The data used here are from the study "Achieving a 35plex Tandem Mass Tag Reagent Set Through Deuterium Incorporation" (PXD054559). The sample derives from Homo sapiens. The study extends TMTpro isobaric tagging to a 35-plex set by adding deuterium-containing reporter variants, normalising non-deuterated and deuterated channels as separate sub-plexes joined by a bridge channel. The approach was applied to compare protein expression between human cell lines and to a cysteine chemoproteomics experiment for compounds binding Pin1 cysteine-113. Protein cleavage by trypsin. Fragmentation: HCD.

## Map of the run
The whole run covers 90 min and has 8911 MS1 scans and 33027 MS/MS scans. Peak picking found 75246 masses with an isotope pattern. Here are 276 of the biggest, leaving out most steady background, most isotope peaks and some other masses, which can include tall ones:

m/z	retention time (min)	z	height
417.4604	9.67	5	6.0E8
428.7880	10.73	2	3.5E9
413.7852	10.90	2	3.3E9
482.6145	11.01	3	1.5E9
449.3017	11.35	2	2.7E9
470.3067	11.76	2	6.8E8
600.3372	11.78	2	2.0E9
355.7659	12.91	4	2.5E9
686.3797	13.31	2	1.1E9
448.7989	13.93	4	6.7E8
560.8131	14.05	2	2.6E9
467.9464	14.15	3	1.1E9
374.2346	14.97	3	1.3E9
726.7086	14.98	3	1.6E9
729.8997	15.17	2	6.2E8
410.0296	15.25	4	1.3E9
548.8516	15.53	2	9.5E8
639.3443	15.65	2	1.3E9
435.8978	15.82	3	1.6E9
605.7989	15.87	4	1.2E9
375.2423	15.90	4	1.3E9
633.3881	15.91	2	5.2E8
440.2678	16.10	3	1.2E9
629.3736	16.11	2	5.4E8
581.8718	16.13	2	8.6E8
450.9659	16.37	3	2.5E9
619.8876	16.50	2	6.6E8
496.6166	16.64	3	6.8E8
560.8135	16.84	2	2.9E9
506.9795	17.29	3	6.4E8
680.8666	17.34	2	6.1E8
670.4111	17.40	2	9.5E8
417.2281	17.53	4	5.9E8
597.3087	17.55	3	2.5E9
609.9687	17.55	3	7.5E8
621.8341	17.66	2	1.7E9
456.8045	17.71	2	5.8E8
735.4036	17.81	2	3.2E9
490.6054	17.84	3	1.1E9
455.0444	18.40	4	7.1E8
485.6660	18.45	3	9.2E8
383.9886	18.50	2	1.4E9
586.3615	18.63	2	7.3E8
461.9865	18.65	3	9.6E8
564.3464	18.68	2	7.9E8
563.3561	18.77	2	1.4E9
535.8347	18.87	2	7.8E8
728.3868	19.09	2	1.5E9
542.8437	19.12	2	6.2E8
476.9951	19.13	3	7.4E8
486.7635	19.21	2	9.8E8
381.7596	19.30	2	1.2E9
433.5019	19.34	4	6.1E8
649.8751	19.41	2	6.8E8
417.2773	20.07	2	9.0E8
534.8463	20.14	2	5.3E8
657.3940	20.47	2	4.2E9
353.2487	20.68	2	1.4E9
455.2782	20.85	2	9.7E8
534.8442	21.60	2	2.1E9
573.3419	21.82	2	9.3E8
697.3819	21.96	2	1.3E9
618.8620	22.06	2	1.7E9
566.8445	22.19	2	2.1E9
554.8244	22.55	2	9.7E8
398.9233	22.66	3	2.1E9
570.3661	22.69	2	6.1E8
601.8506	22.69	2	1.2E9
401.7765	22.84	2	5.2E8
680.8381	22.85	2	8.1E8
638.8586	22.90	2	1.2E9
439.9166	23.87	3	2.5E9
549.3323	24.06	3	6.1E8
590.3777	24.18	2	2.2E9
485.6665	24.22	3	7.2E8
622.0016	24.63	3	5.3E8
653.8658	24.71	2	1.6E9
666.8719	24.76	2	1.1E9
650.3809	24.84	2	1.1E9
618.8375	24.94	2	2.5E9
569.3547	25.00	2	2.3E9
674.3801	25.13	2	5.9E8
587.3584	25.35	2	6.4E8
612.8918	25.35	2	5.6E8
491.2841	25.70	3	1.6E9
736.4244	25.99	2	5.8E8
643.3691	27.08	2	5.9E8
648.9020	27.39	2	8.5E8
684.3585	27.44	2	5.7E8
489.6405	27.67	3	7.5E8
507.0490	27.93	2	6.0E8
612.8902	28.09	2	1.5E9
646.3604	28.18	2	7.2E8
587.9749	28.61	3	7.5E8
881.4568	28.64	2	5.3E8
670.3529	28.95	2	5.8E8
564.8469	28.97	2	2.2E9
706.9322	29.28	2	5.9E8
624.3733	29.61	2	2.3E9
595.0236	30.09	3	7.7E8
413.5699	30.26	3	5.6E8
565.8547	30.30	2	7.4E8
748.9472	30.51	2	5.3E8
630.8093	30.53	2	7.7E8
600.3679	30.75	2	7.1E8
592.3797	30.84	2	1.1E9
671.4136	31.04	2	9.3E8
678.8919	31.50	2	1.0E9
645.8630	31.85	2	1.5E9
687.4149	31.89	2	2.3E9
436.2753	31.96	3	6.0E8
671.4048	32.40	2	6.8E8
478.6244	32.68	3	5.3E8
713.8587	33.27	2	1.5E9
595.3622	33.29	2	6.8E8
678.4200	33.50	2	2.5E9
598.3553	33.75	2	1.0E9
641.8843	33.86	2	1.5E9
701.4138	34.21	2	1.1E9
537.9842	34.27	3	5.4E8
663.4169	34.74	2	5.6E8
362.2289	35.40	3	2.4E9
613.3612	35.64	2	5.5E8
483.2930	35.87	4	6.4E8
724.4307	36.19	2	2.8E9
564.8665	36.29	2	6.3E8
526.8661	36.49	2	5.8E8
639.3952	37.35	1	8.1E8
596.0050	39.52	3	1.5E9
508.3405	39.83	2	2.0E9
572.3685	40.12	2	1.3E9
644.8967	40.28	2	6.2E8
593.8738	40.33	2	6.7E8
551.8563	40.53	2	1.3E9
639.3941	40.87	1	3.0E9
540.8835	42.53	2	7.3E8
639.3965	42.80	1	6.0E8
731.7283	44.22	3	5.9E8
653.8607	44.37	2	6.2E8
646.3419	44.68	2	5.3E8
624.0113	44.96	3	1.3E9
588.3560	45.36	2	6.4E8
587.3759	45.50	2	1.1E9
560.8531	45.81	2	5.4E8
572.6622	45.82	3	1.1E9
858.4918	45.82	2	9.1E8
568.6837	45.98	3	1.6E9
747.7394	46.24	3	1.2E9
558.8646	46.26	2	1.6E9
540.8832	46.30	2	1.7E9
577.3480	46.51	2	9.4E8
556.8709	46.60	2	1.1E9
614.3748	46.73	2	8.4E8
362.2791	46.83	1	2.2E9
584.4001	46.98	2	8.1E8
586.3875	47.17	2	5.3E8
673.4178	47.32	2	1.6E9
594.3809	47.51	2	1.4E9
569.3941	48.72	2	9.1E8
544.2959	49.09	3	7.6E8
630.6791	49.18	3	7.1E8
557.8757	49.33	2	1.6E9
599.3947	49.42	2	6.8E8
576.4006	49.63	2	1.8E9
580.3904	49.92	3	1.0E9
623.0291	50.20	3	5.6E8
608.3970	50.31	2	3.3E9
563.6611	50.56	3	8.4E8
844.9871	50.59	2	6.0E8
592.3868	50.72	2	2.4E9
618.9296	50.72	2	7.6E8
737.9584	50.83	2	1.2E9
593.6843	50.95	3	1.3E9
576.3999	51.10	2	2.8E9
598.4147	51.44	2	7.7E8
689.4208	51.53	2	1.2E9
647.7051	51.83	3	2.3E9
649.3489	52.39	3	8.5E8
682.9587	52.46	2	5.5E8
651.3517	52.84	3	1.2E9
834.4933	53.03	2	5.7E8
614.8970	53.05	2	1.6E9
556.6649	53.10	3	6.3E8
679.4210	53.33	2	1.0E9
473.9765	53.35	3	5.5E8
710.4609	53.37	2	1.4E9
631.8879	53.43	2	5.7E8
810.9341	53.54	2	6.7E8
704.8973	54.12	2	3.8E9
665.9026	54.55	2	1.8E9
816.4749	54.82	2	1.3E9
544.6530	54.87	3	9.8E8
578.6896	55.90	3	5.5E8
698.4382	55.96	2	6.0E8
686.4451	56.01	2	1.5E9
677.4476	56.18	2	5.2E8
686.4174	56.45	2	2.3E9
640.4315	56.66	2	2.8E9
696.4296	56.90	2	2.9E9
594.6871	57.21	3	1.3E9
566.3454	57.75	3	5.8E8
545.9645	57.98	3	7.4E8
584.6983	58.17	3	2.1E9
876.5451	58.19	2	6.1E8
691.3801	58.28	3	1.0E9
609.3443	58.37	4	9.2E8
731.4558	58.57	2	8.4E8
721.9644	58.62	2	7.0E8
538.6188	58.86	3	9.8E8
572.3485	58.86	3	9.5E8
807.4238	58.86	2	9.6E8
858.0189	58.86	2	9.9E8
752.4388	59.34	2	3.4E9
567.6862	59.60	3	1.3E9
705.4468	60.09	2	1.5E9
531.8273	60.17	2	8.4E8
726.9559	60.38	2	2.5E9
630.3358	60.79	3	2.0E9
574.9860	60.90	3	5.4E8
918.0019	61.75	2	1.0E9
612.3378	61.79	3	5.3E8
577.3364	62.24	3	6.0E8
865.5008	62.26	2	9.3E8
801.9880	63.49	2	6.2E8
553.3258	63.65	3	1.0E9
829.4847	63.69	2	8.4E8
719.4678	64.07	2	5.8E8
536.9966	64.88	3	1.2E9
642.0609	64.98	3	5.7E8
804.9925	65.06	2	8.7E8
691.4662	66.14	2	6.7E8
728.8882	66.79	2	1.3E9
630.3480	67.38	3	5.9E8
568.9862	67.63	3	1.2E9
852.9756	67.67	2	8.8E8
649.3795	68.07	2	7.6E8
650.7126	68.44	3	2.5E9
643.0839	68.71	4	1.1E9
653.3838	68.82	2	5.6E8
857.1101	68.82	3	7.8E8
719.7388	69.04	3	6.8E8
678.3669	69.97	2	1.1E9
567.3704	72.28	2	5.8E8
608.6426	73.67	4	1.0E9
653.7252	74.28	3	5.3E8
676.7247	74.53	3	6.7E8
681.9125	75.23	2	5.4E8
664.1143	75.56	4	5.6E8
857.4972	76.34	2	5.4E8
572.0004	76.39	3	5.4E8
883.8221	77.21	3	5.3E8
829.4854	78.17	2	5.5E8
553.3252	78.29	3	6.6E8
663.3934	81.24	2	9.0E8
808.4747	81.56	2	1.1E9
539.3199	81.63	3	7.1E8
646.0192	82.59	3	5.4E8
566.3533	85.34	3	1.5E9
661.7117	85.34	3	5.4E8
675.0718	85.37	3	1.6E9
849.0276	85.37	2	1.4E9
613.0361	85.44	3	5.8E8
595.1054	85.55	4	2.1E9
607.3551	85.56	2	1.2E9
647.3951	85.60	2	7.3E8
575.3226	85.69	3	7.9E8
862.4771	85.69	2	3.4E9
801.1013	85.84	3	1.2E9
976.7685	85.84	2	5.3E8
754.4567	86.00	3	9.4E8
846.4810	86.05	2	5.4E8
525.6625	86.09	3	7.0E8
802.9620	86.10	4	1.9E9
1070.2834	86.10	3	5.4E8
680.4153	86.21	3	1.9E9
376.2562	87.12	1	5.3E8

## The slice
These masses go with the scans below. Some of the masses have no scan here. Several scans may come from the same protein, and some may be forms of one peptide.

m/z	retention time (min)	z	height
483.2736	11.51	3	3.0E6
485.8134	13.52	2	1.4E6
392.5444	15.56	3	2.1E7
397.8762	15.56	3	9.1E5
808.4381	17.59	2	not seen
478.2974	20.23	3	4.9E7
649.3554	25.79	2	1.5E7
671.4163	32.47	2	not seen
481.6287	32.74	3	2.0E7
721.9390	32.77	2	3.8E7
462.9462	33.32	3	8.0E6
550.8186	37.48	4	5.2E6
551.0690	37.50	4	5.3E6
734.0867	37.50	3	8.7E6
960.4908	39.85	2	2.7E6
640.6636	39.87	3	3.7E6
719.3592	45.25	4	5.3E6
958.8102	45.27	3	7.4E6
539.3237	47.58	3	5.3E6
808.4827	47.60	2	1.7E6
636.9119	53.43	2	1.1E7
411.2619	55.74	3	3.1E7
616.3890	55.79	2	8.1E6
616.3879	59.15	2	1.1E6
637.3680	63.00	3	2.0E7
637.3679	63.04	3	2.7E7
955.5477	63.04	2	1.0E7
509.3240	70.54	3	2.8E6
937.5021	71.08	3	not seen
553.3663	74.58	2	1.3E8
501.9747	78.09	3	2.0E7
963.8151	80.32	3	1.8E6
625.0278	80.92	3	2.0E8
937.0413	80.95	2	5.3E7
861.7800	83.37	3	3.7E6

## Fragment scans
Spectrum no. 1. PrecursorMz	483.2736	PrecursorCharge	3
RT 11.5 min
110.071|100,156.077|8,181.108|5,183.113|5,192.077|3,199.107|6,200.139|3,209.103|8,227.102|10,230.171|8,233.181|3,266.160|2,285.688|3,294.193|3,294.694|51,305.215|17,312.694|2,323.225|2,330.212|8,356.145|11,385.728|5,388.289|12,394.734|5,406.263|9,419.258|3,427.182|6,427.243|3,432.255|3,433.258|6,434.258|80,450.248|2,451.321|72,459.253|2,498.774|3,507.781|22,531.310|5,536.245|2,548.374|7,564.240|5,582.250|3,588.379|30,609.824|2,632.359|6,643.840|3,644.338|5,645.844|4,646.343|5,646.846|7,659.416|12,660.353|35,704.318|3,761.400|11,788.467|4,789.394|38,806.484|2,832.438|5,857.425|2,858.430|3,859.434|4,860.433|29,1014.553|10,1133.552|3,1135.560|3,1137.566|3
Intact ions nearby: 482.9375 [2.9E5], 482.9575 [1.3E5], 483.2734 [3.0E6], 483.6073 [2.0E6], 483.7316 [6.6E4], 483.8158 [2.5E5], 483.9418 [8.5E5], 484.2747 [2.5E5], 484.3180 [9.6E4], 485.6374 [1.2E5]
Annotation:
  451.32 y1 +K[+304.2071]
  588.38 y2 +H
  294.69 y2++
  659.42 y3 +A
  330.21 y3++
  788.47 y4 +E
  394.73 y4++
  459.25 y5++ +E
  1014.55 y6 +P
  507.78 y6++
  434.26 b1 +[+304.2071]-E
  531.31 b2 +P
  660.35 b3 +E
  789.39 b4 +E
  860.43 b5 +A
  385.73 y4-H2O++
  450.25 y5-H2O++
  498.77 y6-H2O++
  406.26 a1
  632.36 a3
  761.40 a4
  832.44 a5
  181.11 int AH-CO
  199.11 int PE-CO
  209.10 int AH
  227.10 int PE
  356.15 int PEE
  427.18 int PEEA
  564.24 int PEEAH
  110.07 immonium H
  305.22 intact tag
Best match: [+304.2071]-EPEEAHK[+304.2071]
Reliability: 0.99
Close rivals: none found
Protein: Polynucleotide 5'-hydroxyl-kinase NOL9 (NOL9, Q5SY16)

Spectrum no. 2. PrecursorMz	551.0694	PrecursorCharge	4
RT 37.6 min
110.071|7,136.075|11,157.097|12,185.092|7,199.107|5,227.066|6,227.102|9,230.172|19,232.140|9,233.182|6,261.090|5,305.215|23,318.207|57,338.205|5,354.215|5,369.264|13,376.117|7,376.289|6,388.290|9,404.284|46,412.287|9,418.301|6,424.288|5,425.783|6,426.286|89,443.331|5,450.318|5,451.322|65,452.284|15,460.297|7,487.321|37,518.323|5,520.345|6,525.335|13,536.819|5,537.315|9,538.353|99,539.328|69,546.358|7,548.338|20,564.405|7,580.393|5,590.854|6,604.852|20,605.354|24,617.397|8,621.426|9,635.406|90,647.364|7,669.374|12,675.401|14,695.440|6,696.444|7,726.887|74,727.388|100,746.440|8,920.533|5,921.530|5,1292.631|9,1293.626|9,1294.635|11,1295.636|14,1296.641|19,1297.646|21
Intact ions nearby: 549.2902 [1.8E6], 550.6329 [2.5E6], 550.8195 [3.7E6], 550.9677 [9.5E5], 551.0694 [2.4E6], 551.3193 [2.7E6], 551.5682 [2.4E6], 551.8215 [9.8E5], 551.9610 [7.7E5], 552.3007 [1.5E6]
Annotation:
  451.32 y1 +K[+304.2071]
  538.35 y2 +S
  635.41 y3 +P
  318.21 y3++
  369.26 b1++ +[+304.2071]-K[+304.2071]
  426.29 b2++ +N
  539.33 b4++ +PE
  604.85 b5++ +M
  669.37 b6++ +E
  726.89 b7++ +D
  520.35 y2-H2O
  617.40 y3-H2O
  157.10 int PS-CO
  185.09 int PS
  199.11 int PE-CO
  227.10 int PE
  261.09 int EM
  376.12 int MED
  305.22 intact tag
  605.35 b5++ isotope
  727.39 b7++ isotope
Best match: [+304.2071]-K[+304.2071]NPEMEDLPSK[+304.2071] picked at isotope +1
Reliability: 0.99
Close rivals: none found
Protein: Nuclear valosin-containing protein-like (NVL, O15381)

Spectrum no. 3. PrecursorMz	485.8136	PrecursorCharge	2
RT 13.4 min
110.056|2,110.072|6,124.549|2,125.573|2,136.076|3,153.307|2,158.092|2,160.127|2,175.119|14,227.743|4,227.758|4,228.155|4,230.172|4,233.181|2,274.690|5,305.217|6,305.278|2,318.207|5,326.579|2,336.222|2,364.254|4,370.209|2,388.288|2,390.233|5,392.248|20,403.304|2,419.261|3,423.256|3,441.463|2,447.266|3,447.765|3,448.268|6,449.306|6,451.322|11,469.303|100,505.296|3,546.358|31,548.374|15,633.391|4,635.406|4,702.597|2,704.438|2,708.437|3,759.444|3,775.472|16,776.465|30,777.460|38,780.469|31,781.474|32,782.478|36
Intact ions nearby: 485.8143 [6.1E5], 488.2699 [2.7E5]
Annotation: no assignments
Best match: unidentified

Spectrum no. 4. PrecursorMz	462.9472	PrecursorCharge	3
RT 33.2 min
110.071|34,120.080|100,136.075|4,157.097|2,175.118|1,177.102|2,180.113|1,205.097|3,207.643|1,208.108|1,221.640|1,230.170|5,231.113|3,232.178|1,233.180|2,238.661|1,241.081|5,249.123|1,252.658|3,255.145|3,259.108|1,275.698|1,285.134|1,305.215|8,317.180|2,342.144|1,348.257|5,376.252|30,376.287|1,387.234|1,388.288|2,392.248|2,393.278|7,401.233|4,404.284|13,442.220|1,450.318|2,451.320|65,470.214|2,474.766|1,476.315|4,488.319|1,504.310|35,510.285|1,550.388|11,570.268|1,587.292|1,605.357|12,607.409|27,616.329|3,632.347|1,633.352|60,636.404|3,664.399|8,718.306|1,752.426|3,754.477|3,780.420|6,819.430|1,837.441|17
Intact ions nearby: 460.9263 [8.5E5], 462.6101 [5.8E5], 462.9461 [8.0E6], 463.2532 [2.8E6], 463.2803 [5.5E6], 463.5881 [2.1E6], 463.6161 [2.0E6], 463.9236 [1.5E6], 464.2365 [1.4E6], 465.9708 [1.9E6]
Annotation:
  451.32 y1 +K[+304.2071]
  550.39 y2 +V
  275.70 y2++
  607.41 y3 +G
  754.48 y4 +F
  376.25 b1 +[+304.2071]-A
  504.31 b2 +Q
  633.35 b3 +E
  780.42 b4 +F
  837.44 b5 +G
  616.33 b3-NH3
  819.43 b5-H2O
  348.26 a1
  476.32 a2
  605.36 a3
  752.43 a4
  157.10 int GV
  177.10 int FG-CO
  205.10 int FG
  120.08 immonium F
  305.22 intact tag
Best match: [+304.2071]-AQEFGVK[+304.2071]
Reliability: 0.99
Close rivals: none found
Protein: Regulation of nuclear pre-mRNA domain-containing protein 2 (RPRD2, Q5VT52)

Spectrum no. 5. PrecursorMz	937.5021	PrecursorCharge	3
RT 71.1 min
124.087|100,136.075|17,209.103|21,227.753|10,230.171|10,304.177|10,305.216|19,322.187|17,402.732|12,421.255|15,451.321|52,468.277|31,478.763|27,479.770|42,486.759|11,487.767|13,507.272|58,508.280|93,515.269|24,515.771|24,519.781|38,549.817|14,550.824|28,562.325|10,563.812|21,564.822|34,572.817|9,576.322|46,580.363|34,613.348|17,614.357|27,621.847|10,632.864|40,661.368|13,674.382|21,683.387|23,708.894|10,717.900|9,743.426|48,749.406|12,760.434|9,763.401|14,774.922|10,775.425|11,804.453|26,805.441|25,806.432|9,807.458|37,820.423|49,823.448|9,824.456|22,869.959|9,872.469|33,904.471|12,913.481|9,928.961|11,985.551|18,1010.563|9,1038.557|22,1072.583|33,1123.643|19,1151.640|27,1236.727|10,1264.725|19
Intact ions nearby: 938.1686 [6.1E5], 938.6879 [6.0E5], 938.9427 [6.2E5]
Annotation:
  451.32 y1 +K[+304.2071]
  580.36 y2 +E
  743.43 y3 +Y
  872.47 y4 +E
  985.55 y5 +L
  1072.58 y6 +S
  804.45 b4
  402.73 b4++
  1038.56 b6 +AY
  519.78 b6++
  1151.64 b7 +I
  576.32 b7++
  1264.73 b8 +L
  632.86 b8++
  683.39 b9++ +T
  763.40 b10++ +C[+57.0215]
  820.42 b11++ +N
  869.96 b12++ +V
  913.48 b13++ +S
  674.38 b9-H2O++
  904.47 b13-H2O++
  1010.56 a6
  1123.64 a7
  1236.73 a8
  136.08 immonium Y
  305.22 intact tag
Best match: [+304.2071]-RVEDAYILTC[+57.0215]NVSLEYEK[+304.2071]
Reliability: 0.99
Close rivals: none found
Protein: T-complex protein 1 subunit zeta (CCT6A, P40227)

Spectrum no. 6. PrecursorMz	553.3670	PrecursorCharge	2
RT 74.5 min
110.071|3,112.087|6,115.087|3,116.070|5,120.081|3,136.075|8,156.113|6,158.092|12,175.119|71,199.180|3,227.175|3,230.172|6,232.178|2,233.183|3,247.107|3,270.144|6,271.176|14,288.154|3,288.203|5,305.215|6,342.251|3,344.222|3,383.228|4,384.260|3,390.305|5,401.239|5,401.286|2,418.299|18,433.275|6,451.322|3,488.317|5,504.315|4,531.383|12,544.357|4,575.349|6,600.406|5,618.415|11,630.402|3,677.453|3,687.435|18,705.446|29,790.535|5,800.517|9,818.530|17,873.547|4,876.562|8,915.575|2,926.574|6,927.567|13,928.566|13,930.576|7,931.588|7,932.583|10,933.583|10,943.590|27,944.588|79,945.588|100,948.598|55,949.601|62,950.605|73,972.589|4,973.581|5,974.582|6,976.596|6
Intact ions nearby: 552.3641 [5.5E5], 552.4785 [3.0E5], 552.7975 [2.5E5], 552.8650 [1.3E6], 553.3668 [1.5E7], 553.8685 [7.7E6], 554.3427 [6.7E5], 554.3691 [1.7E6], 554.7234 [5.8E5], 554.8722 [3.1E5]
Annotation:
  175.12 y1 +R
  288.20 y2 +L
  401.29 y3 +L
  488.32 y4 +S
  575.35 y5 +S
  418.30 b1 +[+304.2071]-L
  531.38 b2 +I
  618.42 b3 +S
  705.45 b4 +S
  818.53 b5 +L
  158.09 y1-NH3
  271.18 y2-NH3
  384.26 y3-NH3
  600.41 b3-H2O
  687.44 b4-H2O
  800.52 b5-H2O
  390.31 a1
  677.45 a4
  790.54 a5
  544.36 p-H2O++
  270.14 int ISS-H2O
  288.15 int ISS
  401.24 int ISSL
  112.09 immonium R-NH3
  305.22 intact tag
Best match: [+304.2071]-LISSLLR
Reliability: 0.45
Close rivals: [+304.2071]-LLSSLLR [0.45]
Mass alone cannot separate the I and L versions.
Protein: Zinc phosphodiesterase ELAC protein 2 (ELAC2, Q9BQ52) (or a close relative)

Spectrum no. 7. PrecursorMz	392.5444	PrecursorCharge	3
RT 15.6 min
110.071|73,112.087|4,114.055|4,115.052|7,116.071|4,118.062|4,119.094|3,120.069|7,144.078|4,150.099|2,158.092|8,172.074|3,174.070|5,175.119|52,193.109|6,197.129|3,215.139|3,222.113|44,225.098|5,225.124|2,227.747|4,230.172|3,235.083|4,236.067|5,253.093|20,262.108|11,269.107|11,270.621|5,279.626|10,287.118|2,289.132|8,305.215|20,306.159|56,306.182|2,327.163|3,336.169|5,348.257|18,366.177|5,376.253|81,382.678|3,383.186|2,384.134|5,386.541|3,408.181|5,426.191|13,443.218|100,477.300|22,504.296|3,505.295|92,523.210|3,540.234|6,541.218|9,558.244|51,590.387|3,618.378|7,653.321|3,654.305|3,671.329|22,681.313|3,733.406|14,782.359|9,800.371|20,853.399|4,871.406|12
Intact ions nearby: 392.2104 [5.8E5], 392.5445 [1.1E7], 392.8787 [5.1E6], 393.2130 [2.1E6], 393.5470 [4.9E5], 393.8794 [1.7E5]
Annotation:
  175.12 y1 +R
  306.16 y2 +M
  443.22 y3 +H
  222.11 y3++
  558.24 y4 +D
  279.63 y4++
  671.33 y5 +L
  336.17 y5++
  800.37 y6 +E
  376.25 b1 +[+304.2071]-A
  505.30 b2 +E
  618.38 b3 +L
  733.41 b4 +D
  158.09 y1-NH3
  289.13 y2-NH3
  426.19 y3-NH3
  540.23 y4-H2O
  541.22 y4-NH3
  270.62 y4-H2O++
  653.32 y5-H2O
  654.31 y5-NH3
  327.16 y5-H2O++
  782.36 y6-H2O
  348.26 a1
  477.30 a2
  590.39 a3
  386.54 p-H2O+++
  225.10 int DH-CO
  253.09 int DH
  269.11 int HM
  366.18 int LDH
  384.13 int DHM
  110.07 immonium H
  112.09 immonium R-NH3
  305.22 intact tag
Best match: [+304.2071]-AELDHMR
Reliability: 0.99
Close rivals: none found
Protein: Liprin-alpha-1 (PPFIA1, Q13136)

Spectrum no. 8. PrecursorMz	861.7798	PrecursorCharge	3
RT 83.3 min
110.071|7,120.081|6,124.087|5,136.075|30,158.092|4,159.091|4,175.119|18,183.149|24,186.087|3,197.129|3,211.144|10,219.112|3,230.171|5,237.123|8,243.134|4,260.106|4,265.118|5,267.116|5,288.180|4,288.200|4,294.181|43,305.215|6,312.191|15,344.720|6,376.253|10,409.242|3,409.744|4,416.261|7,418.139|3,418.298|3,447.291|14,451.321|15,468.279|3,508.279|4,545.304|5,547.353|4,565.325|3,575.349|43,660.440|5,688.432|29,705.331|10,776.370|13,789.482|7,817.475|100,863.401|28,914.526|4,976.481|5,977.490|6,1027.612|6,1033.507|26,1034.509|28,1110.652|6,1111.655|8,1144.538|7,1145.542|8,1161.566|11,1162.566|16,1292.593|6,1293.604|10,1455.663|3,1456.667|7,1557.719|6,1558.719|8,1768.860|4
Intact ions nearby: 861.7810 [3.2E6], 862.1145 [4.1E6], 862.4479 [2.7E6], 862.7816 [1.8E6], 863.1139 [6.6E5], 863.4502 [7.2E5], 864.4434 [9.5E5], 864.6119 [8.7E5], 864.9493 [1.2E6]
Annotation:
  175.12 y1 +R
  288.20 y2 +I
  416.26 y3 +Q
  545.30 y4 +E
  705.33 y5 +C[+57.0215]
  776.37 y6 +A
  863.40 y7 +S
  976.48 y8 +L
  1033.51 y9 +G
  1161.57 y10 +Q
  1292.59 y11 +M
  1455.66 y12 +Y
  376.25 b1 +[+304.2071]-A
  447.29 b2 +A
  575.35 b3 +Q
  688.43 b4 +L
  817.48 b5 +E
  914.53 b6 +P
  1027.61 b7 +I
  158.09 y1-NH3
  1144.54 y10-NH3
  1110.65 b8-H2O
  547.35 a3
  789.48 a5
  183.15 int PI-CO
  186.09 int QG
  211.14 int PI
  237.12 int TY-CO
  243.13 int LE
  260.11 int MQ
  265.12 int TY
  294.18 int PIT-H2O
  312.19 int PIT
  418.14 int C[+57.0215]EQ
  136.08 immonium Y
  305.22 intact tag
  977.49 y8 isotope
  1034.51 y9 isotope
  1111.66 b8-H2O isotope
  1145.54 y10-NH3 isotope
  1162.57 y10 isotope
Best match: [+304.2071]-AAQLEPITYMQGLSAC[+57.0215]EQIR
Reliability: 0.99
Close rivals: none found
Protein: Rho-related GTP-binding protein RhoF (RHOF, Q9HBH0)

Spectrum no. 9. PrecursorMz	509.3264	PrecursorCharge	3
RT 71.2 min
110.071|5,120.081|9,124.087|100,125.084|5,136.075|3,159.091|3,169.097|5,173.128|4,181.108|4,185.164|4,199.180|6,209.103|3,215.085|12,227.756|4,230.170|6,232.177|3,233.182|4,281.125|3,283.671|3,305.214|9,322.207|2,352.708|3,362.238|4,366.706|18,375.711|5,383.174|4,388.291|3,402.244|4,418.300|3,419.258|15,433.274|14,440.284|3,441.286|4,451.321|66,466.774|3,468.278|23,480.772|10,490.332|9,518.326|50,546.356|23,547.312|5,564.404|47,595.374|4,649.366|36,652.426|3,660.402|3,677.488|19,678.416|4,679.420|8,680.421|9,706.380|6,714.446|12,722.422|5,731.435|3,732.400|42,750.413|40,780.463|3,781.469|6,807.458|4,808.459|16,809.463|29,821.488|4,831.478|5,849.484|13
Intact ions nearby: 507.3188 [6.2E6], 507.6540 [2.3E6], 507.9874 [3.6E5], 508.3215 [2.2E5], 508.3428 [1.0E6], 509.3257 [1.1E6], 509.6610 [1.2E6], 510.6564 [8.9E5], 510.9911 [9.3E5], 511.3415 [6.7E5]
Annotation:
  451.32 y1 +K[+304.2071]
  564.40 y2 +L
  677.49 y3 +I
  468.28 b1 +[+304.2071]-Y
  750.41 b4 +PGQ
  849.48 b5 +V
  732.40 b4-H2O
  831.48 b5-H2O
  440.28 a1
  821.49 a5
  136.08 immonium Y
  305.21 intact tag
Best match: [+304.2071]-YPGQVILK[+304.2071]
Reliability: 0.98
Close rivals: none found
Protein: Junction-mediating and -regulatory protein (JMY, Q8N9B5)

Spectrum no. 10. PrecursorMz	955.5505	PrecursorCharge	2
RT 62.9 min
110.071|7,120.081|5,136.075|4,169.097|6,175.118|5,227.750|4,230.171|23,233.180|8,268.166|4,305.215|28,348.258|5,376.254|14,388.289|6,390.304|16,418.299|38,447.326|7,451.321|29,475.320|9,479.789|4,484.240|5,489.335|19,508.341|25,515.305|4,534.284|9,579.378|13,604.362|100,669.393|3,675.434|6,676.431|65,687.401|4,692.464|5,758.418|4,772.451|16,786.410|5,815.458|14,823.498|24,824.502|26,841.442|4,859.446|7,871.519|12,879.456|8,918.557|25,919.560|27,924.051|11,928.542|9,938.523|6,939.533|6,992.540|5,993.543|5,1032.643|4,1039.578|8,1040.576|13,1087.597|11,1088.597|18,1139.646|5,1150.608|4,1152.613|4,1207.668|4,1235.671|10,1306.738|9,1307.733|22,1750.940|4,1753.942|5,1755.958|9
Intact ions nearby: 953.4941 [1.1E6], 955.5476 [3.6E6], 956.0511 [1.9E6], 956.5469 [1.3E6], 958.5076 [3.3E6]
Annotation:
  451.32 y1 +K[+304.2071]
  508.34 y2 +G
  579.38 y3 +A
  676.43 y4 +P
  823.50 y5 +F
  938.52 y6 +D
  1039.58 y7 +T
  1306.74 y10 +PAV
  418.30 b1 +[+304.2071]-L
  489.34 b2 +A
  604.36 b3 +D
  772.45 b5 +PA
  871.52 b6 +V
  1087.60 b8 +TD
  390.30 a1
  169.10 int PA
  268.17 int PAV
  484.24 int PAVTD
  120.08 immonium F
  305.22 intact tag
  824.50 y5 isotope
  939.53 y6 isotope
Best match: [+304.2071]-LADPAVTDFPAGK[+304.2071]
Reliability: 0.99
Close rivals: none found
Protein: Zinc finger protein 346 (ZNF346, Q9UL40)

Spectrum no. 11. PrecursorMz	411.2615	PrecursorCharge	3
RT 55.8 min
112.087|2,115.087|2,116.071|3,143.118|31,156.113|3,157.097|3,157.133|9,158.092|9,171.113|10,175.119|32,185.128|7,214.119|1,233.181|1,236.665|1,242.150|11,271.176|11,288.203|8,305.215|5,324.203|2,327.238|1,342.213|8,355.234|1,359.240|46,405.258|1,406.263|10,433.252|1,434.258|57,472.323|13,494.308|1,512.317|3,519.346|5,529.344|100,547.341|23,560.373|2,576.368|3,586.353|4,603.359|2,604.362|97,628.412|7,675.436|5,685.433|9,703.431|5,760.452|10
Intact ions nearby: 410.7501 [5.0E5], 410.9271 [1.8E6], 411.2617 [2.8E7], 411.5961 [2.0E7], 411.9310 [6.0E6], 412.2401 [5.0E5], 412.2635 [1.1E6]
Annotation:
  175.12 y1 +R
  288.20 y2 +L
  359.24 y3 +A
  472.32 y4 +I
  236.67 y4++
  529.34 y5 +G
  628.41 y6 +V
  685.43 y7 +G
  434.26 b1 +[+304.2071]-E
  547.34 b2 +L
  604.36 b3 +G
  703.43 b4 +V
  760.45 b5 +G
  158.09 y1-NH3
  271.18 y2-NH3
  342.21 y3-NH3
  512.32 y5-NH3
  586.35 b3-H2O
  406.26 a1
  519.35 a2
  576.37 a3
  675.44 a4
  405.26 p-H2O+++
  143.12 int LG-CO
  157.10 int GV
  157.13 int IA-CO
  171.11 int LG
  185.13 int IA
  214.12 int GVG
  242.15 int GIA
  355.23 int GIAL
  112.09 immonium R-NH3
  305.22 intact tag
Best match: [+304.2071]-ELGVGIALR
Reliability: 0.99
Close rivals: none found
Protein: Fatty acid-binding protein 5 (FABP5, Q01469)

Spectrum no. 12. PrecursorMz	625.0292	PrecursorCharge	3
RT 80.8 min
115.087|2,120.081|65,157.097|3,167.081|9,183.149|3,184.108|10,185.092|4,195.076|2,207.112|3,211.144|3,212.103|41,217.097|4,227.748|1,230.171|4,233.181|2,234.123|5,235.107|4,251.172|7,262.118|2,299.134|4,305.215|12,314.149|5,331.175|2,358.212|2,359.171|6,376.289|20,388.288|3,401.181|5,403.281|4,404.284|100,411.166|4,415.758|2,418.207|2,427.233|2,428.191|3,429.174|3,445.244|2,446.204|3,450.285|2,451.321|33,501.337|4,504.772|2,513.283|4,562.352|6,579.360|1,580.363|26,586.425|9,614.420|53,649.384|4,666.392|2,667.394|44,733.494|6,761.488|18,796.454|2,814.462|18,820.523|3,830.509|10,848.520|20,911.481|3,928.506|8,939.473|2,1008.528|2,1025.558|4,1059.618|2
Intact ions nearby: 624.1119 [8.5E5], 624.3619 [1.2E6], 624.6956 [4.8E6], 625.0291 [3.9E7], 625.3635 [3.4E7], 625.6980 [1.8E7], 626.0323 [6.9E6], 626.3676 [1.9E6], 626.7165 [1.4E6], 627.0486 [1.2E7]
Annotation:
  451.32 y1 +K[+304.2071]
  580.36 y2 +E
  667.39 y3 +S
  814.46 y4 +F
  928.51 y5 +N
  1025.56 y6 +P
  513.28 y6++
  404.28 b1 +[+304.2071]-V
  501.34 b2 +P
  614.42 b3 +L
  761.49 b4 +F
  848.52 b5 +S
  1059.62 b7 +PN
  562.35 y2-H2O
  649.38 y3-H2O
  796.45 y4-H2O
  911.48 y5-NH3
  1008.53 y6-NH3
  504.77 y6-NH3++
  830.51 b5-H2O
  376.29 a1
  586.43 a3
  733.49 a4
  820.52 a5
  157.10 int SP-CO
  167.08 int SP-H2O
  183.15 int PL-CO
  184.11 int PN-CO
  185.09 int SP
  207.11 int FS-CO
  211.14 int PL
  212.10 int PN
  217.10 int FS-H2O
  234.12 int NF-CO
  235.11 int FS
  262.12 int NF
  299.13 int SPN
  358.21 int PLF
  359.17 int PNF
  445.24 int PLFS
  446.20 int FSPN
  120.08 immonium F
  305.22 intact tag
Best match: [+304.2071]-VPLFSPNFSEK[+304.2071]
Reliability: 0.99
Close rivals: none found
Protein: Zinc phosphodiesterase ELAC protein 2 (ELAC2, Q9BQ52)

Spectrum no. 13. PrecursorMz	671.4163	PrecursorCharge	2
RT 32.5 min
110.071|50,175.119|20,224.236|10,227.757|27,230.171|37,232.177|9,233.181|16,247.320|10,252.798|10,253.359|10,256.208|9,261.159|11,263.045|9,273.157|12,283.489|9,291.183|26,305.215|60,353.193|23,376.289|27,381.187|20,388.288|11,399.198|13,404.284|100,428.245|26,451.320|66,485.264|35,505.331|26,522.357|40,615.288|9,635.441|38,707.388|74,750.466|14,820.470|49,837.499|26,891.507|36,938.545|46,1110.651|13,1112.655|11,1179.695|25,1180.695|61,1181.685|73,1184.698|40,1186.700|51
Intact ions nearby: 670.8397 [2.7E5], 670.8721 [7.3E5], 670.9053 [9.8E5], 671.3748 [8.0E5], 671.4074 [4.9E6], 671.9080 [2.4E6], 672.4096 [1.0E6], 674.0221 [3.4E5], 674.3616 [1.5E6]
Annotation:
  451.32 y1 +K[+304.2071]
  522.36 y2 +A
  635.44 y3 +L
  750.47 y4 +D
  837.50 y5 +S
  938.55 y6 +T
  404.28 b1 +[+304.2071]-V
  505.33 b2 +T
  707.39 b4 +SD
  820.47 b5 +L
  891.51 b6 +A
  376.29 a1
  305.22 intact tag
Best match: [+304.2071]-VTSDLAK[+304.2071]
Reliability: 0.99
Close rivals: none found
Protein: Histone-lysine N-methyltransferase EHMT2 (EHMT2, Q96KQ7)

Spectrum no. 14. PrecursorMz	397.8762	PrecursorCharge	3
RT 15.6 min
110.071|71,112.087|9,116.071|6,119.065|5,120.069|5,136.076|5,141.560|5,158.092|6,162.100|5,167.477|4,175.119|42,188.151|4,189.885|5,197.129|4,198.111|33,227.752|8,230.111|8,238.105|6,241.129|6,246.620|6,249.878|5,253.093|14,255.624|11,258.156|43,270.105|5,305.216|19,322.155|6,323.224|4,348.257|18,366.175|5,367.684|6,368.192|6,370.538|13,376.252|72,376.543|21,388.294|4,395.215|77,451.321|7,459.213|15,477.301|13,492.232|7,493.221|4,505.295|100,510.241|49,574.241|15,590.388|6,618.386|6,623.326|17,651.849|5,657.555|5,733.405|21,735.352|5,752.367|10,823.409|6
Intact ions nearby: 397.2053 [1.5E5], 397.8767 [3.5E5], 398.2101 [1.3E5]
Compared with scan 7, this peptide measures about 16.00 Da heavier. Shared peaks include scan 7's b1, b2, b4 and y1. Shifted by that mass, divided by the ion's charge: scan 7's y2 to 322.16, y3 to 459.21, y3++ to 230.11, y4 to 574.24.
Annotation:
  175.12 y1 +R
  322.16 y2 +M[+15.9949]
  459.21 y3 +H
  230.11 y3++
  574.24 y4 +D
  376.25 b1 +[+304.2071]-A
  505.30 b2 +E
  733.41 b4 +LD
  158.09 y1-NH3
  258.16 y2-CH4SO
  395.22 y3-CH4SO
  198.11 y3-CH4SO++
  510.24 y4-CH4SO
  623.33 y5-CH4SO
  752.37 y6-CH4SO
  348.26 a1
  477.30 a2
  590.39 a3
  376.54 p-CH4SO+++
  253.09 int DH
  366.18 int LDH
  110.07 immonium H
  112.09 immonium R-NH3
  305.22 intact tag
Best match: [+304.2071]-AELDHM[+15.9949]R
Reliability: 0.99
Close rivals: none found
Protein: Liprin-alpha-1 (PPFIA1, Q13136)

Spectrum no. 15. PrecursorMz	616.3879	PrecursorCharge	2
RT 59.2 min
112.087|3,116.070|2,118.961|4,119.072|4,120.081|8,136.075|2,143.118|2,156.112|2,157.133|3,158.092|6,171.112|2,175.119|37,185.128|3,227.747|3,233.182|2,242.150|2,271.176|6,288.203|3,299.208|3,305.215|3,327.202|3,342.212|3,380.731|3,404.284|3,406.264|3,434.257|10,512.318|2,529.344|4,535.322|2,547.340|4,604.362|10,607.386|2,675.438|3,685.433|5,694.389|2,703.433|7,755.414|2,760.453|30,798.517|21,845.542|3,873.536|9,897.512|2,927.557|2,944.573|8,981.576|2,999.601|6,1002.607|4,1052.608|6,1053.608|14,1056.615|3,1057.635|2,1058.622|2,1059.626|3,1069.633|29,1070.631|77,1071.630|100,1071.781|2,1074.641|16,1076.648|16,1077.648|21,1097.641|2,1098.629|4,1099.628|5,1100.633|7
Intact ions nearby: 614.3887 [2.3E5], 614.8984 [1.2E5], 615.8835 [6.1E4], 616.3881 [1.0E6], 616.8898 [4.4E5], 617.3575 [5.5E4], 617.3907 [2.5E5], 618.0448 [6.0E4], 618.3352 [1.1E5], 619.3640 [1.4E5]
The same neutral mass as scan 11, in a different charge state, but 3 min later. Recurring here: scan 11's b2, b3, b4, b5, y1, y2, y5 and y7.
Annotation:
  175.12 y1 +R
  288.20 y2 +L
  529.34 y5 +GIA
  685.43 y7 +GV
  798.52 y8 +L
  434.26 b1 +[+304.2071]-E
  547.34 b2 +L
  604.36 b3 +G
  703.43 b4 +V
  760.45 b5 +G
  873.54 b6 +I
  944.57 b7 +A
  158.09 y1-NH3
  271.18 y2-NH3
  342.21 y3-NH3
  512.32 y5-NH3
  406.26 a1
  675.44 a4
  845.54 a6
  607.39 p-H2O++
  242.15 int GIA
  327.20 int LGVG
  112.09 immonium R-NH3
  305.22 intact tag
Best match: [+304.2071]-ELGVGIALR
Reliability: 0.99
Close rivals: none found
Protein: Fatty acid-binding protein 5 (FABP5, Q01469)

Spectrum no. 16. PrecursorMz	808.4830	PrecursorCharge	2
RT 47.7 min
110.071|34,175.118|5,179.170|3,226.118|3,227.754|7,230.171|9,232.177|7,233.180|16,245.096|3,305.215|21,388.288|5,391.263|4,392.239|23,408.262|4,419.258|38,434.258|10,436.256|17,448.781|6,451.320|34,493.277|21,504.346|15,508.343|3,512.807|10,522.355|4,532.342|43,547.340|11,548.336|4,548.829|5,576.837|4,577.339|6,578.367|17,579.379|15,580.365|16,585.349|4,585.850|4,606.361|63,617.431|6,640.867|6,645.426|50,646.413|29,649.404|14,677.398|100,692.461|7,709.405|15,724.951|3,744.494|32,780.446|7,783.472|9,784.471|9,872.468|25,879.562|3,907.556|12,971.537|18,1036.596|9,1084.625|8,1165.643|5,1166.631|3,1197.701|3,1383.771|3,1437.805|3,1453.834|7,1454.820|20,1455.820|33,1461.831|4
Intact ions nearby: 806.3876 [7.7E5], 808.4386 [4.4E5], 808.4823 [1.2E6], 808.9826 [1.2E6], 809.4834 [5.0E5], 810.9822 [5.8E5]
Annotation:
  451.32 y1 +K[+304.2071]
  580.37 y2 +E
  709.41 y3 +E
  872.47 y4 +Y
  971.54 y5 +V
  1084.63 y6 +I
  1197.70 y7 +I
  419.26 b1 +[+304.2071]-N
  532.34 b2 +I
  645.43 b3 +I
  744.49 b4 +V
  907.56 b5 +Y
  1036.60 b6 +E
  1165.64 b7 +E
  391.26 a1
  504.35 a2
  617.43 a3
  879.56 a5
  305.22 intact tag
Best match: [+304.2071]-NIIVYEEK[+304.2071]
Reliability: 0.99
Close rivals: none found
Protein: Serine protease FAM111B (FAM111B, Q6SJ93)

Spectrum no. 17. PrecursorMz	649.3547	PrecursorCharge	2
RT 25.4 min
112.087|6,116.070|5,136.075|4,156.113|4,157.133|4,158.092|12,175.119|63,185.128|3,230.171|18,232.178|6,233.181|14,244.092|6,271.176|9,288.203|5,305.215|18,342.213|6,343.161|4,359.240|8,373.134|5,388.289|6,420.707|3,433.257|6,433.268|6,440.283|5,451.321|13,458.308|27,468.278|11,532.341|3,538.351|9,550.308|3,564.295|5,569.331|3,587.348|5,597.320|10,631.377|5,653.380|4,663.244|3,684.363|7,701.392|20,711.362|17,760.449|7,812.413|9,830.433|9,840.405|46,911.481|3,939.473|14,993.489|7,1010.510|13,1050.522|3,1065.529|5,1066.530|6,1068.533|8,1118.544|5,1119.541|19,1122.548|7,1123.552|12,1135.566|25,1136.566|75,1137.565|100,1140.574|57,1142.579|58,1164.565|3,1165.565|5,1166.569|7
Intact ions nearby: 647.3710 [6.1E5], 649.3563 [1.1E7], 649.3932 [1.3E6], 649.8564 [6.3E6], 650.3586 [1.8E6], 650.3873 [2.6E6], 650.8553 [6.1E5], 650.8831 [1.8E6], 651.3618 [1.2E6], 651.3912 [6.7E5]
Annotation:
  175.12 y1 +R
  288.20 y2 +L
  359.24 y3 +A
  458.31 y4 +V
  587.35 y5 +E
  701.39 y6 +N
  830.43 y7 +E
  468.28 b1 +[+304.2071]-Y
  597.32 b2 +E
  711.36 b3 +N
  840.41 b4 +E
  939.47 b5 +V
  1010.51 b6 +A
  158.09 y1-NH3
  271.18 y2-NH3
  342.21 y3-NH3
  684.36 y6-NH3
  993.49 b6-NH3
  440.28 a1
  812.41 a4
  911.48 a5
  343.16 int NEV
  373.13 int ENE
  112.09 immonium R-NH3
  136.08 immonium Y
  305.22 intact tag
Best match: [+304.2071]-YENEVALR
Reliability: 0.99
Close rivals: none found
Protein: Keratin, type I cytoskeletal 10 (KRT10, P13645) (or a close relative), a common contaminant

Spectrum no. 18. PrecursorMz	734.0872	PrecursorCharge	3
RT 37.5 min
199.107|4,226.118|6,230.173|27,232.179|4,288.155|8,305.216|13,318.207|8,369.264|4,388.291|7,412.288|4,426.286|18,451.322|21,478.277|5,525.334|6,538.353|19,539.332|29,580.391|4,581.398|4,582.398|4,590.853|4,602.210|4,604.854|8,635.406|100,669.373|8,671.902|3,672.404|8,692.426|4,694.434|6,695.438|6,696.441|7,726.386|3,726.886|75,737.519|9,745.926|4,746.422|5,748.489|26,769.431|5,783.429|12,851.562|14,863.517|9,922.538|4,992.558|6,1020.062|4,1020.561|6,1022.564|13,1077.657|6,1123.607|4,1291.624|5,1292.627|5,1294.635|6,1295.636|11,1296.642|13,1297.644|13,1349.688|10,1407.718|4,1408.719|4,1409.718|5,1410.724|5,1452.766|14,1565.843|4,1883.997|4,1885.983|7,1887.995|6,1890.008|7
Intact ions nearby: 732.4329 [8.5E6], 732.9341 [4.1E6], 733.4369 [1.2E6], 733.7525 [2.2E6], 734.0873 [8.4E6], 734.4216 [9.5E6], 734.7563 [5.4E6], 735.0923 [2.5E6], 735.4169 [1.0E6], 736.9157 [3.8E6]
Annotation:
  451.32 y1 +K[+304.2071]
  538.35 y2 +S
  635.41 y3 +P
  318.21 y3++
  748.49 y4 +L
  863.52 y5 +D
  992.56 y6 +E
  1123.61 y7 +M
  1349.69 y9 +PE
  737.52 b1 +[+304.2071]-K[+304.2071]
  369.26 b1++
  851.56 b2 +N
  426.29 b2++
  1077.66 b4 +PE
  539.33 b4++
  604.85 b5++ +M
  669.37 b6++ +E
  1452.77 b7 +D
  726.89 b7++
  1565.84 b8 +L
  783.43 b8++
  602.21 int PEMED
  305.22 intact tag
Best match: [+304.2071]-K[+304.2071]NPEMEDLPSK[+304.2071]
Reliability: 0.99
Close rivals: none found
Protein: Nuclear valosin-containing protein-like (NVL, O15381)

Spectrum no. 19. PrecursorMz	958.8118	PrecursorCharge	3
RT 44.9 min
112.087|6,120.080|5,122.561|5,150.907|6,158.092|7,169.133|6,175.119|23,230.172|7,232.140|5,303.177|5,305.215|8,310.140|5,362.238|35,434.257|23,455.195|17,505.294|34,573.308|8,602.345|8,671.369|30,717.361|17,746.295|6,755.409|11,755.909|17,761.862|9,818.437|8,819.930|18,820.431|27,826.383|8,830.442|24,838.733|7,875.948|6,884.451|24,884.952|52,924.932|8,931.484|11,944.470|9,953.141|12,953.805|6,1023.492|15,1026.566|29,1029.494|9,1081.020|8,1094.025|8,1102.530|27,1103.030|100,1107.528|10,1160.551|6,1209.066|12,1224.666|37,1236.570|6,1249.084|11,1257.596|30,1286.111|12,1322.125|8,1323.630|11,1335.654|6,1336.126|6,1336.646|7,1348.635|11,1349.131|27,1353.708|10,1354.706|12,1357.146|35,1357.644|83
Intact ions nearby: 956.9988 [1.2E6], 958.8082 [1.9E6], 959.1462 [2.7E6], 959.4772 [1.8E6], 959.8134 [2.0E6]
Annotation:
  175.12 y1 +R
  232.14 y2 +G
  303.18 y3 +A
  573.31 y7
  717.36 y9 +GS
  830.44 y10 +L
  1026.57 y12 +PV
  1224.67 y14 +PT
  1353.71 y15 +E
  755.41 y16++ +R
  819.93 y17++ +E
  884.45 y18++ +E
  1102.53 y22++
  362.24 b1 +[+304.2071]-G
  671.37 b4 +PPD
  818.44 b5 +F
  1107.53 b8 +SSD
  1236.57 b9 +E
  924.93 b14++
  158.09 y1-NH3
  1094.03 y22-NH3++
  953.14 p-NH3+++
  310.14 int PPD
  112.09 immonium R-NH3
  120.08 immonium F
  305.22 intact tag
  755.91 y16++ isotope
  820.43 y17++ isotope
  1354.71 y15 isotope
Best match: [+304.2071]-GPPDFSSDEEREPTPVLGSGAAAAGR
Reliability: 0.99
Close rivals: none found
Protein: Lamina-associated polypeptide 2, isoform alpha (TMPO, P42166)

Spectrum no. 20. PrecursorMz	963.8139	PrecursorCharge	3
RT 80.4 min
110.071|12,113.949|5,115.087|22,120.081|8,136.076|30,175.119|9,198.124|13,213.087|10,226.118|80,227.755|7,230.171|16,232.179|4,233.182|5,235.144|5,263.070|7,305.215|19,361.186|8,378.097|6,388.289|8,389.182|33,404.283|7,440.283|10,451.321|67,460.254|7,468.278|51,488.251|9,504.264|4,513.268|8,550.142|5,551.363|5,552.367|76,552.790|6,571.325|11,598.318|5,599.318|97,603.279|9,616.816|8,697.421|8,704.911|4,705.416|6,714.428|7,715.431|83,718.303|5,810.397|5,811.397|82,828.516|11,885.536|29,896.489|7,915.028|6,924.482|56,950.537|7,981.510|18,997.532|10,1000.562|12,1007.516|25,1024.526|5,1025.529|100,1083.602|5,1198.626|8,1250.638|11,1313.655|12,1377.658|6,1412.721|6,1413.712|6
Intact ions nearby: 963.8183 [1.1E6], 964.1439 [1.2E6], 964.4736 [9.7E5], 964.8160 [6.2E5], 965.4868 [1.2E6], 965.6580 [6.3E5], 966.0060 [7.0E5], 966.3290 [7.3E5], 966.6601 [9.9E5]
Annotation:
  451.32 y1 +K[+304.2071]
  552.37 y2 +T
  715.43 y3 +Y
  828.52 y4 +L
  885.54 y5 +G
  1000.56 y6 +D
  1377.66 y9 +DDM[+15.9949]
  468.28 b1 +[+304.2071]-Y
  599.32 b2 +M
  811.40 b4 +PD
  924.48 b5 +L
  1025.53 b6 +T
  1250.64 b8 +PQ
  1413.71 b9 +Y
  697.42 y3-H2O
  1083.60 y7-CH4SO
  1198.63 y8-CH4SO
  1313.66 y9-CH4SO
  1412.72 y10-CH4SO
  1007.52 b6-H2O
  440.28 a1
  571.33 a2
  896.49 a5
  997.53 a6
  198.12 int PQ-CO
  213.09 int PD
  226.12 int PQ
  263.07 int DM[+15.9949]
  378.10 int DDM[+15.9949]
  389.18 int PQY
  488.25 int PQYV
  603.28 int PQYVD
  718.30 int PQYVDD
  136.08 immonium Y
  305.22 intact tag
Best match: [+304.2071]-YMPDLTPQYVDDM[+15.9949]DGLYTK[+304.2071]
Reliability: 0.99
Close rivals: none found
Protein: Polynucleotide 5'-hydroxyl-kinase NOL9 (NOL9, Q5SY16)

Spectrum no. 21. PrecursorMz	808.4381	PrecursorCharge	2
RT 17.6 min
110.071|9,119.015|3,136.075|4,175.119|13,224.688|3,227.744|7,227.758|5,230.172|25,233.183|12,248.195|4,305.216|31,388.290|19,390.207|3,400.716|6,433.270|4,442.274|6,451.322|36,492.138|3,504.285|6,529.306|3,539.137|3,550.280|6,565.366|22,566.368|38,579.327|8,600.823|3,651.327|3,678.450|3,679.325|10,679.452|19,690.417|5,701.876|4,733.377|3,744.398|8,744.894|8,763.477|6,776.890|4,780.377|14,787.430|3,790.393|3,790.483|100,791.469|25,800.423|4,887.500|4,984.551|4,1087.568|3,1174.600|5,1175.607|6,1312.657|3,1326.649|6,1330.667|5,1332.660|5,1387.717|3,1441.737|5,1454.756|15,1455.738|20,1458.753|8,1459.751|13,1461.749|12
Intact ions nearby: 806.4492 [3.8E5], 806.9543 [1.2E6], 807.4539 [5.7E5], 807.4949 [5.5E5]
Annotation:
  175.12 y1 +R
  390.21 y3 +QS
  887.50 y8
  1087.57 y10 +AE
  1174.60 y11 +S
  442.27 b1 +[+304.2071]-H
  529.31 b2 +S
  800.42 b5 +AEA
  984.55 b7 +IA
  1441.74 b11
  110.07 immonium H
  305.22 intact tag
  1175.61 y11 isotope
Best match: [+304.2071]-HSAEAIALEQSR
Reliability: 0.90
Close rivals: none found
Protein: Histone-lysine N-methyltransferase EHMT2 (EHMT2, Q96KQ7)

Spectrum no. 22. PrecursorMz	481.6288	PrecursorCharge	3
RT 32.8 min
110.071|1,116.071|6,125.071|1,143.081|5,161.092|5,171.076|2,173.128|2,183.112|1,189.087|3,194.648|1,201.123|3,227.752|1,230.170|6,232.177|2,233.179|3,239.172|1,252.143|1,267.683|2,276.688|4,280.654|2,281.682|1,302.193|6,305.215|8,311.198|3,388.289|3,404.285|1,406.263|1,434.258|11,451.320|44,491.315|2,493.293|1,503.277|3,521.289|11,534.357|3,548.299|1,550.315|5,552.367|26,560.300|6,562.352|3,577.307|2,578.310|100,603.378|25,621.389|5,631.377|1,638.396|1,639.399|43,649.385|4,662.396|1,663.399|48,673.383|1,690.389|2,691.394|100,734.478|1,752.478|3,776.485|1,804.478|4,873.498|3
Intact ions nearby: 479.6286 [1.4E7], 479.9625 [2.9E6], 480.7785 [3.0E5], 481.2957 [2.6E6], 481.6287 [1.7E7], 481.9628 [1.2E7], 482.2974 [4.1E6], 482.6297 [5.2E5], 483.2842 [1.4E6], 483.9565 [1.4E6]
Annotation:
  451.32 y1 +K[+304.2071]
  552.37 y2 +T
  276.69 y2++
  639.40 y3 +S
  752.48 y4 +I
  434.26 b1 +[+304.2071]-E
  521.29 b2 +S
  578.31 b3 +G
  691.39 b4 +L
  804.48 b5 +I
  534.36 y2-H2O
  267.68 y2-H2O++
  621.39 y3-H2O
  311.20 y3-H2O++
  734.48 y4-H2O
  503.28 b2-H2O
  560.30 b3-H2O
  673.38 b4-H2O
  873.50 b6-H2O
  406.26 a1
  493.29 a2
  550.32 a3
  663.40 a4
  776.49 a5
  161.09 int ST-CO
  171.08 int ST-H2O
  173.13 int IS-CO
  183.11 int IS-H2O
  189.09 int ST
  201.12 int IS
  305.22 intact tag
Best match: [+304.2071]-ESGLISTK[+304.2071]
Reliability: 0.99
Close rivals: none found
Protein: p21-activated protein kinase-interacting protein 1 (PAK1IP1, Q9NWT1)

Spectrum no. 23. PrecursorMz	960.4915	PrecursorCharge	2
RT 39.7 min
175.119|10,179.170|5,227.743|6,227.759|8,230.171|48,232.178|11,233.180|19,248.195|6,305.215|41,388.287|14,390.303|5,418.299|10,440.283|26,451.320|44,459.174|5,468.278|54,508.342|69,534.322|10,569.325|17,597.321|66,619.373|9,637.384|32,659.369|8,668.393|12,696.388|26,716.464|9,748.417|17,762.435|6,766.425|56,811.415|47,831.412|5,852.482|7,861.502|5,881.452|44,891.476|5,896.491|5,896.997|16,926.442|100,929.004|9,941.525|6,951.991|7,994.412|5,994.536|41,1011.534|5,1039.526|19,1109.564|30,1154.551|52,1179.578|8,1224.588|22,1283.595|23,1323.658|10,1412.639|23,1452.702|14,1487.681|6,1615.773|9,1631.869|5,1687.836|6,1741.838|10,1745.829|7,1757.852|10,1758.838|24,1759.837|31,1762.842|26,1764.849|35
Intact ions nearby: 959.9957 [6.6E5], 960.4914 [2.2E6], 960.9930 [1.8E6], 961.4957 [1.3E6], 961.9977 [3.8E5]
Annotation:
  451.32 y1 +K[+304.2071]
  508.34 y2 +G
  637.38 y3 +E
  766.43 y4 +E
  881.45 y5 +D
  994.54 y6 +I
  1109.56 y7 +D
  1224.59 y8 +D
  1323.66 y9 +V
  1452.70 y10 +E
  468.28 b1 +[+304.2071]-Y
  597.32 b2 +E
  696.39 b3 +V
  811.42 b4 +D
  926.44 b5 +D
  1039.53 b6 +I
  1154.55 b7 +D
  1283.60 b8 +E
  1412.64 b9 +E
  619.37 y3-H2O
  748.42 y4-H2O
  440.28 a1
  569.33 a2
  668.39 a3
  1011.53 a6
  459.17 int EVDD
  305.22 intact tag
Best match: [+304.2071]-YEVDDIDEEGK[+304.2071]
Reliability: 0.99
Close rivals: none found
Protein: SAGA-associated factor 29 (SGF29, Q96ES7)

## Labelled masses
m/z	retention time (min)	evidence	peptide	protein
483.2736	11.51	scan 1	[+304.2071]-EPEEAHK[+304.2071]	NOL9
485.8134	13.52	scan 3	unknown	-
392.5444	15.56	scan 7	[+304.2071]-AELDHMR	PPFIA1
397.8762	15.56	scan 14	[+304.2071]-AELDHM[+15.9949]R	PPFIA1
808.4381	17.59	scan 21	[+304.2071]-HSAEAIALEQSR	EHMT2
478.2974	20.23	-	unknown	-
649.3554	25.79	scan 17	[+304.2071]-YENEVALR	KRT10 (or a close relative), a contaminant
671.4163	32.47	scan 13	[+304.2071]-VTSDLAK[+304.2071]	EHMT2
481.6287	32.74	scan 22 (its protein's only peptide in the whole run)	[+304.2071]-ESGLISTK[+304.2071]	PAK1IP1 (rests on one peptide)
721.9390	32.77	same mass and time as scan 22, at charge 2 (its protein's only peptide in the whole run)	[+304.2071]-ESGLISTK[+304.2071]	PAK1IP1 (rests on one peptide)
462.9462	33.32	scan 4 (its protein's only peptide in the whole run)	[+304.2071]-AQEFGVK[+304.2071]	RPRD2 (rests on one peptide)
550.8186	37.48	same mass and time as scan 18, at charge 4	[+304.2071]-K[+304.2071]NPEMEDLPSK[+304.2071]	NVL
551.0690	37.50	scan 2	[+304.2071]-K[+304.2071]NPEMEDLPSK[+304.2071] picked at isotope +1	NVL
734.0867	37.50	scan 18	[+304.2071]-K[+304.2071]NPEMEDLPSK[+304.2071]	NVL
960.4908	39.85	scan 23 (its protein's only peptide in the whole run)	[+304.2071]-YEVDDIDEEGK[+304.2071]	SGF29 (rests on one peptide)
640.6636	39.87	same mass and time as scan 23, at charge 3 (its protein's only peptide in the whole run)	[+304.2071]-YEVDDIDEEGK[+304.2071]	SGF29 (rests on one peptide)
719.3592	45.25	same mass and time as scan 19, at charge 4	[+304.2071]-GPPDFSSDEEREPTPVLGSGAAAAGR	TMPO
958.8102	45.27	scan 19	[+304.2071]-GPPDFSSDEEREPTPVLGSGAAAAGR	TMPO
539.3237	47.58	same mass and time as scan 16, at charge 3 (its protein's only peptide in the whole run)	[+304.2071]-NIIVYEEK[+304.2071]	FAM111B (rests on one peptide)
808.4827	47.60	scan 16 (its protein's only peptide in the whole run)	[+304.2071]-NIIVYEEK[+304.2071]	FAM111B (rests on one peptide)
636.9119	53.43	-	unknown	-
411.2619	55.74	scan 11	[+304.2071]-ELGVGIALR	FABP5
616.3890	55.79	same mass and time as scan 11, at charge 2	[+304.2071]-ELGVGIALR	FABP5
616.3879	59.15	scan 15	[+304.2071]-ELGVGIALR	FABP5
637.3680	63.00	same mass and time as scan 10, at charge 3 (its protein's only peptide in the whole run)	[+304.2071]-LADPAVTDFPAGK[+304.2071]	ZNF346 (rests on one peptide)
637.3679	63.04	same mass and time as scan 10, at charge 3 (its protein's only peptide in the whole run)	[+304.2071]-LADPAVTDFPAGK[+304.2071]	ZNF346 (rests on one peptide)
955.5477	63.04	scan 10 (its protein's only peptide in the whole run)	[+304.2071]-LADPAVTDFPAGK[+304.2071]	ZNF346 (rests on one peptide)
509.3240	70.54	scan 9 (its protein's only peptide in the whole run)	[+304.2071]-YPGQVILK[+304.2071]	JMY (rests on one peptide)
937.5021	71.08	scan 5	[+304.2071]-RVEDAYILTC[+57.0215]NVSLEYEK[+304.2071]	CCT6A
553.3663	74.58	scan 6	[+304.2071]-LISSLLR (I or L uncertain)	ELAC2 (or a close relative)
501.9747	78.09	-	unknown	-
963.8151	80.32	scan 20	[+304.2071]-YMPDLTPQYVDDM[+15.9949]DGLYTK[+304.2071]	NOL9
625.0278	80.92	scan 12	[+304.2071]-VPLFSPNFSEK[+304.2071]	ELAC2
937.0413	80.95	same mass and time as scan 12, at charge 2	[+304.2071]-VPLFSPNFSEK[+304.2071]	ELAC2
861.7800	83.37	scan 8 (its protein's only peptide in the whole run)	[+304.2071]-AAQLEPITYMQGLSAC[+57.0215]EQIR	RHOF (rests on one peptide)

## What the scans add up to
- Scans 1 and 20: 2 peptides of Polynucleotide 5'-hydroxyl-kinase NOL9 (NOL9, Q5SY16). These scans cover residues 441-459 and 682-688 of its 702 residues.
- Scans 6 and 12: 2 peptides of Zinc phosphodiesterase ELAC protein 2 (ELAC2, Q9BQ52). These scans cover residues 624-630 and 732-742 of its 826 residues. 1 of the peptides could also come from a close relative.
- Scans 13 and 21: 2 peptides of Histone-lysine N-methyltransferase EHMT2 (EHMT2, Q96KQ7). These scans cover residues 220-226 and 1177-1188 of its 1210 residues.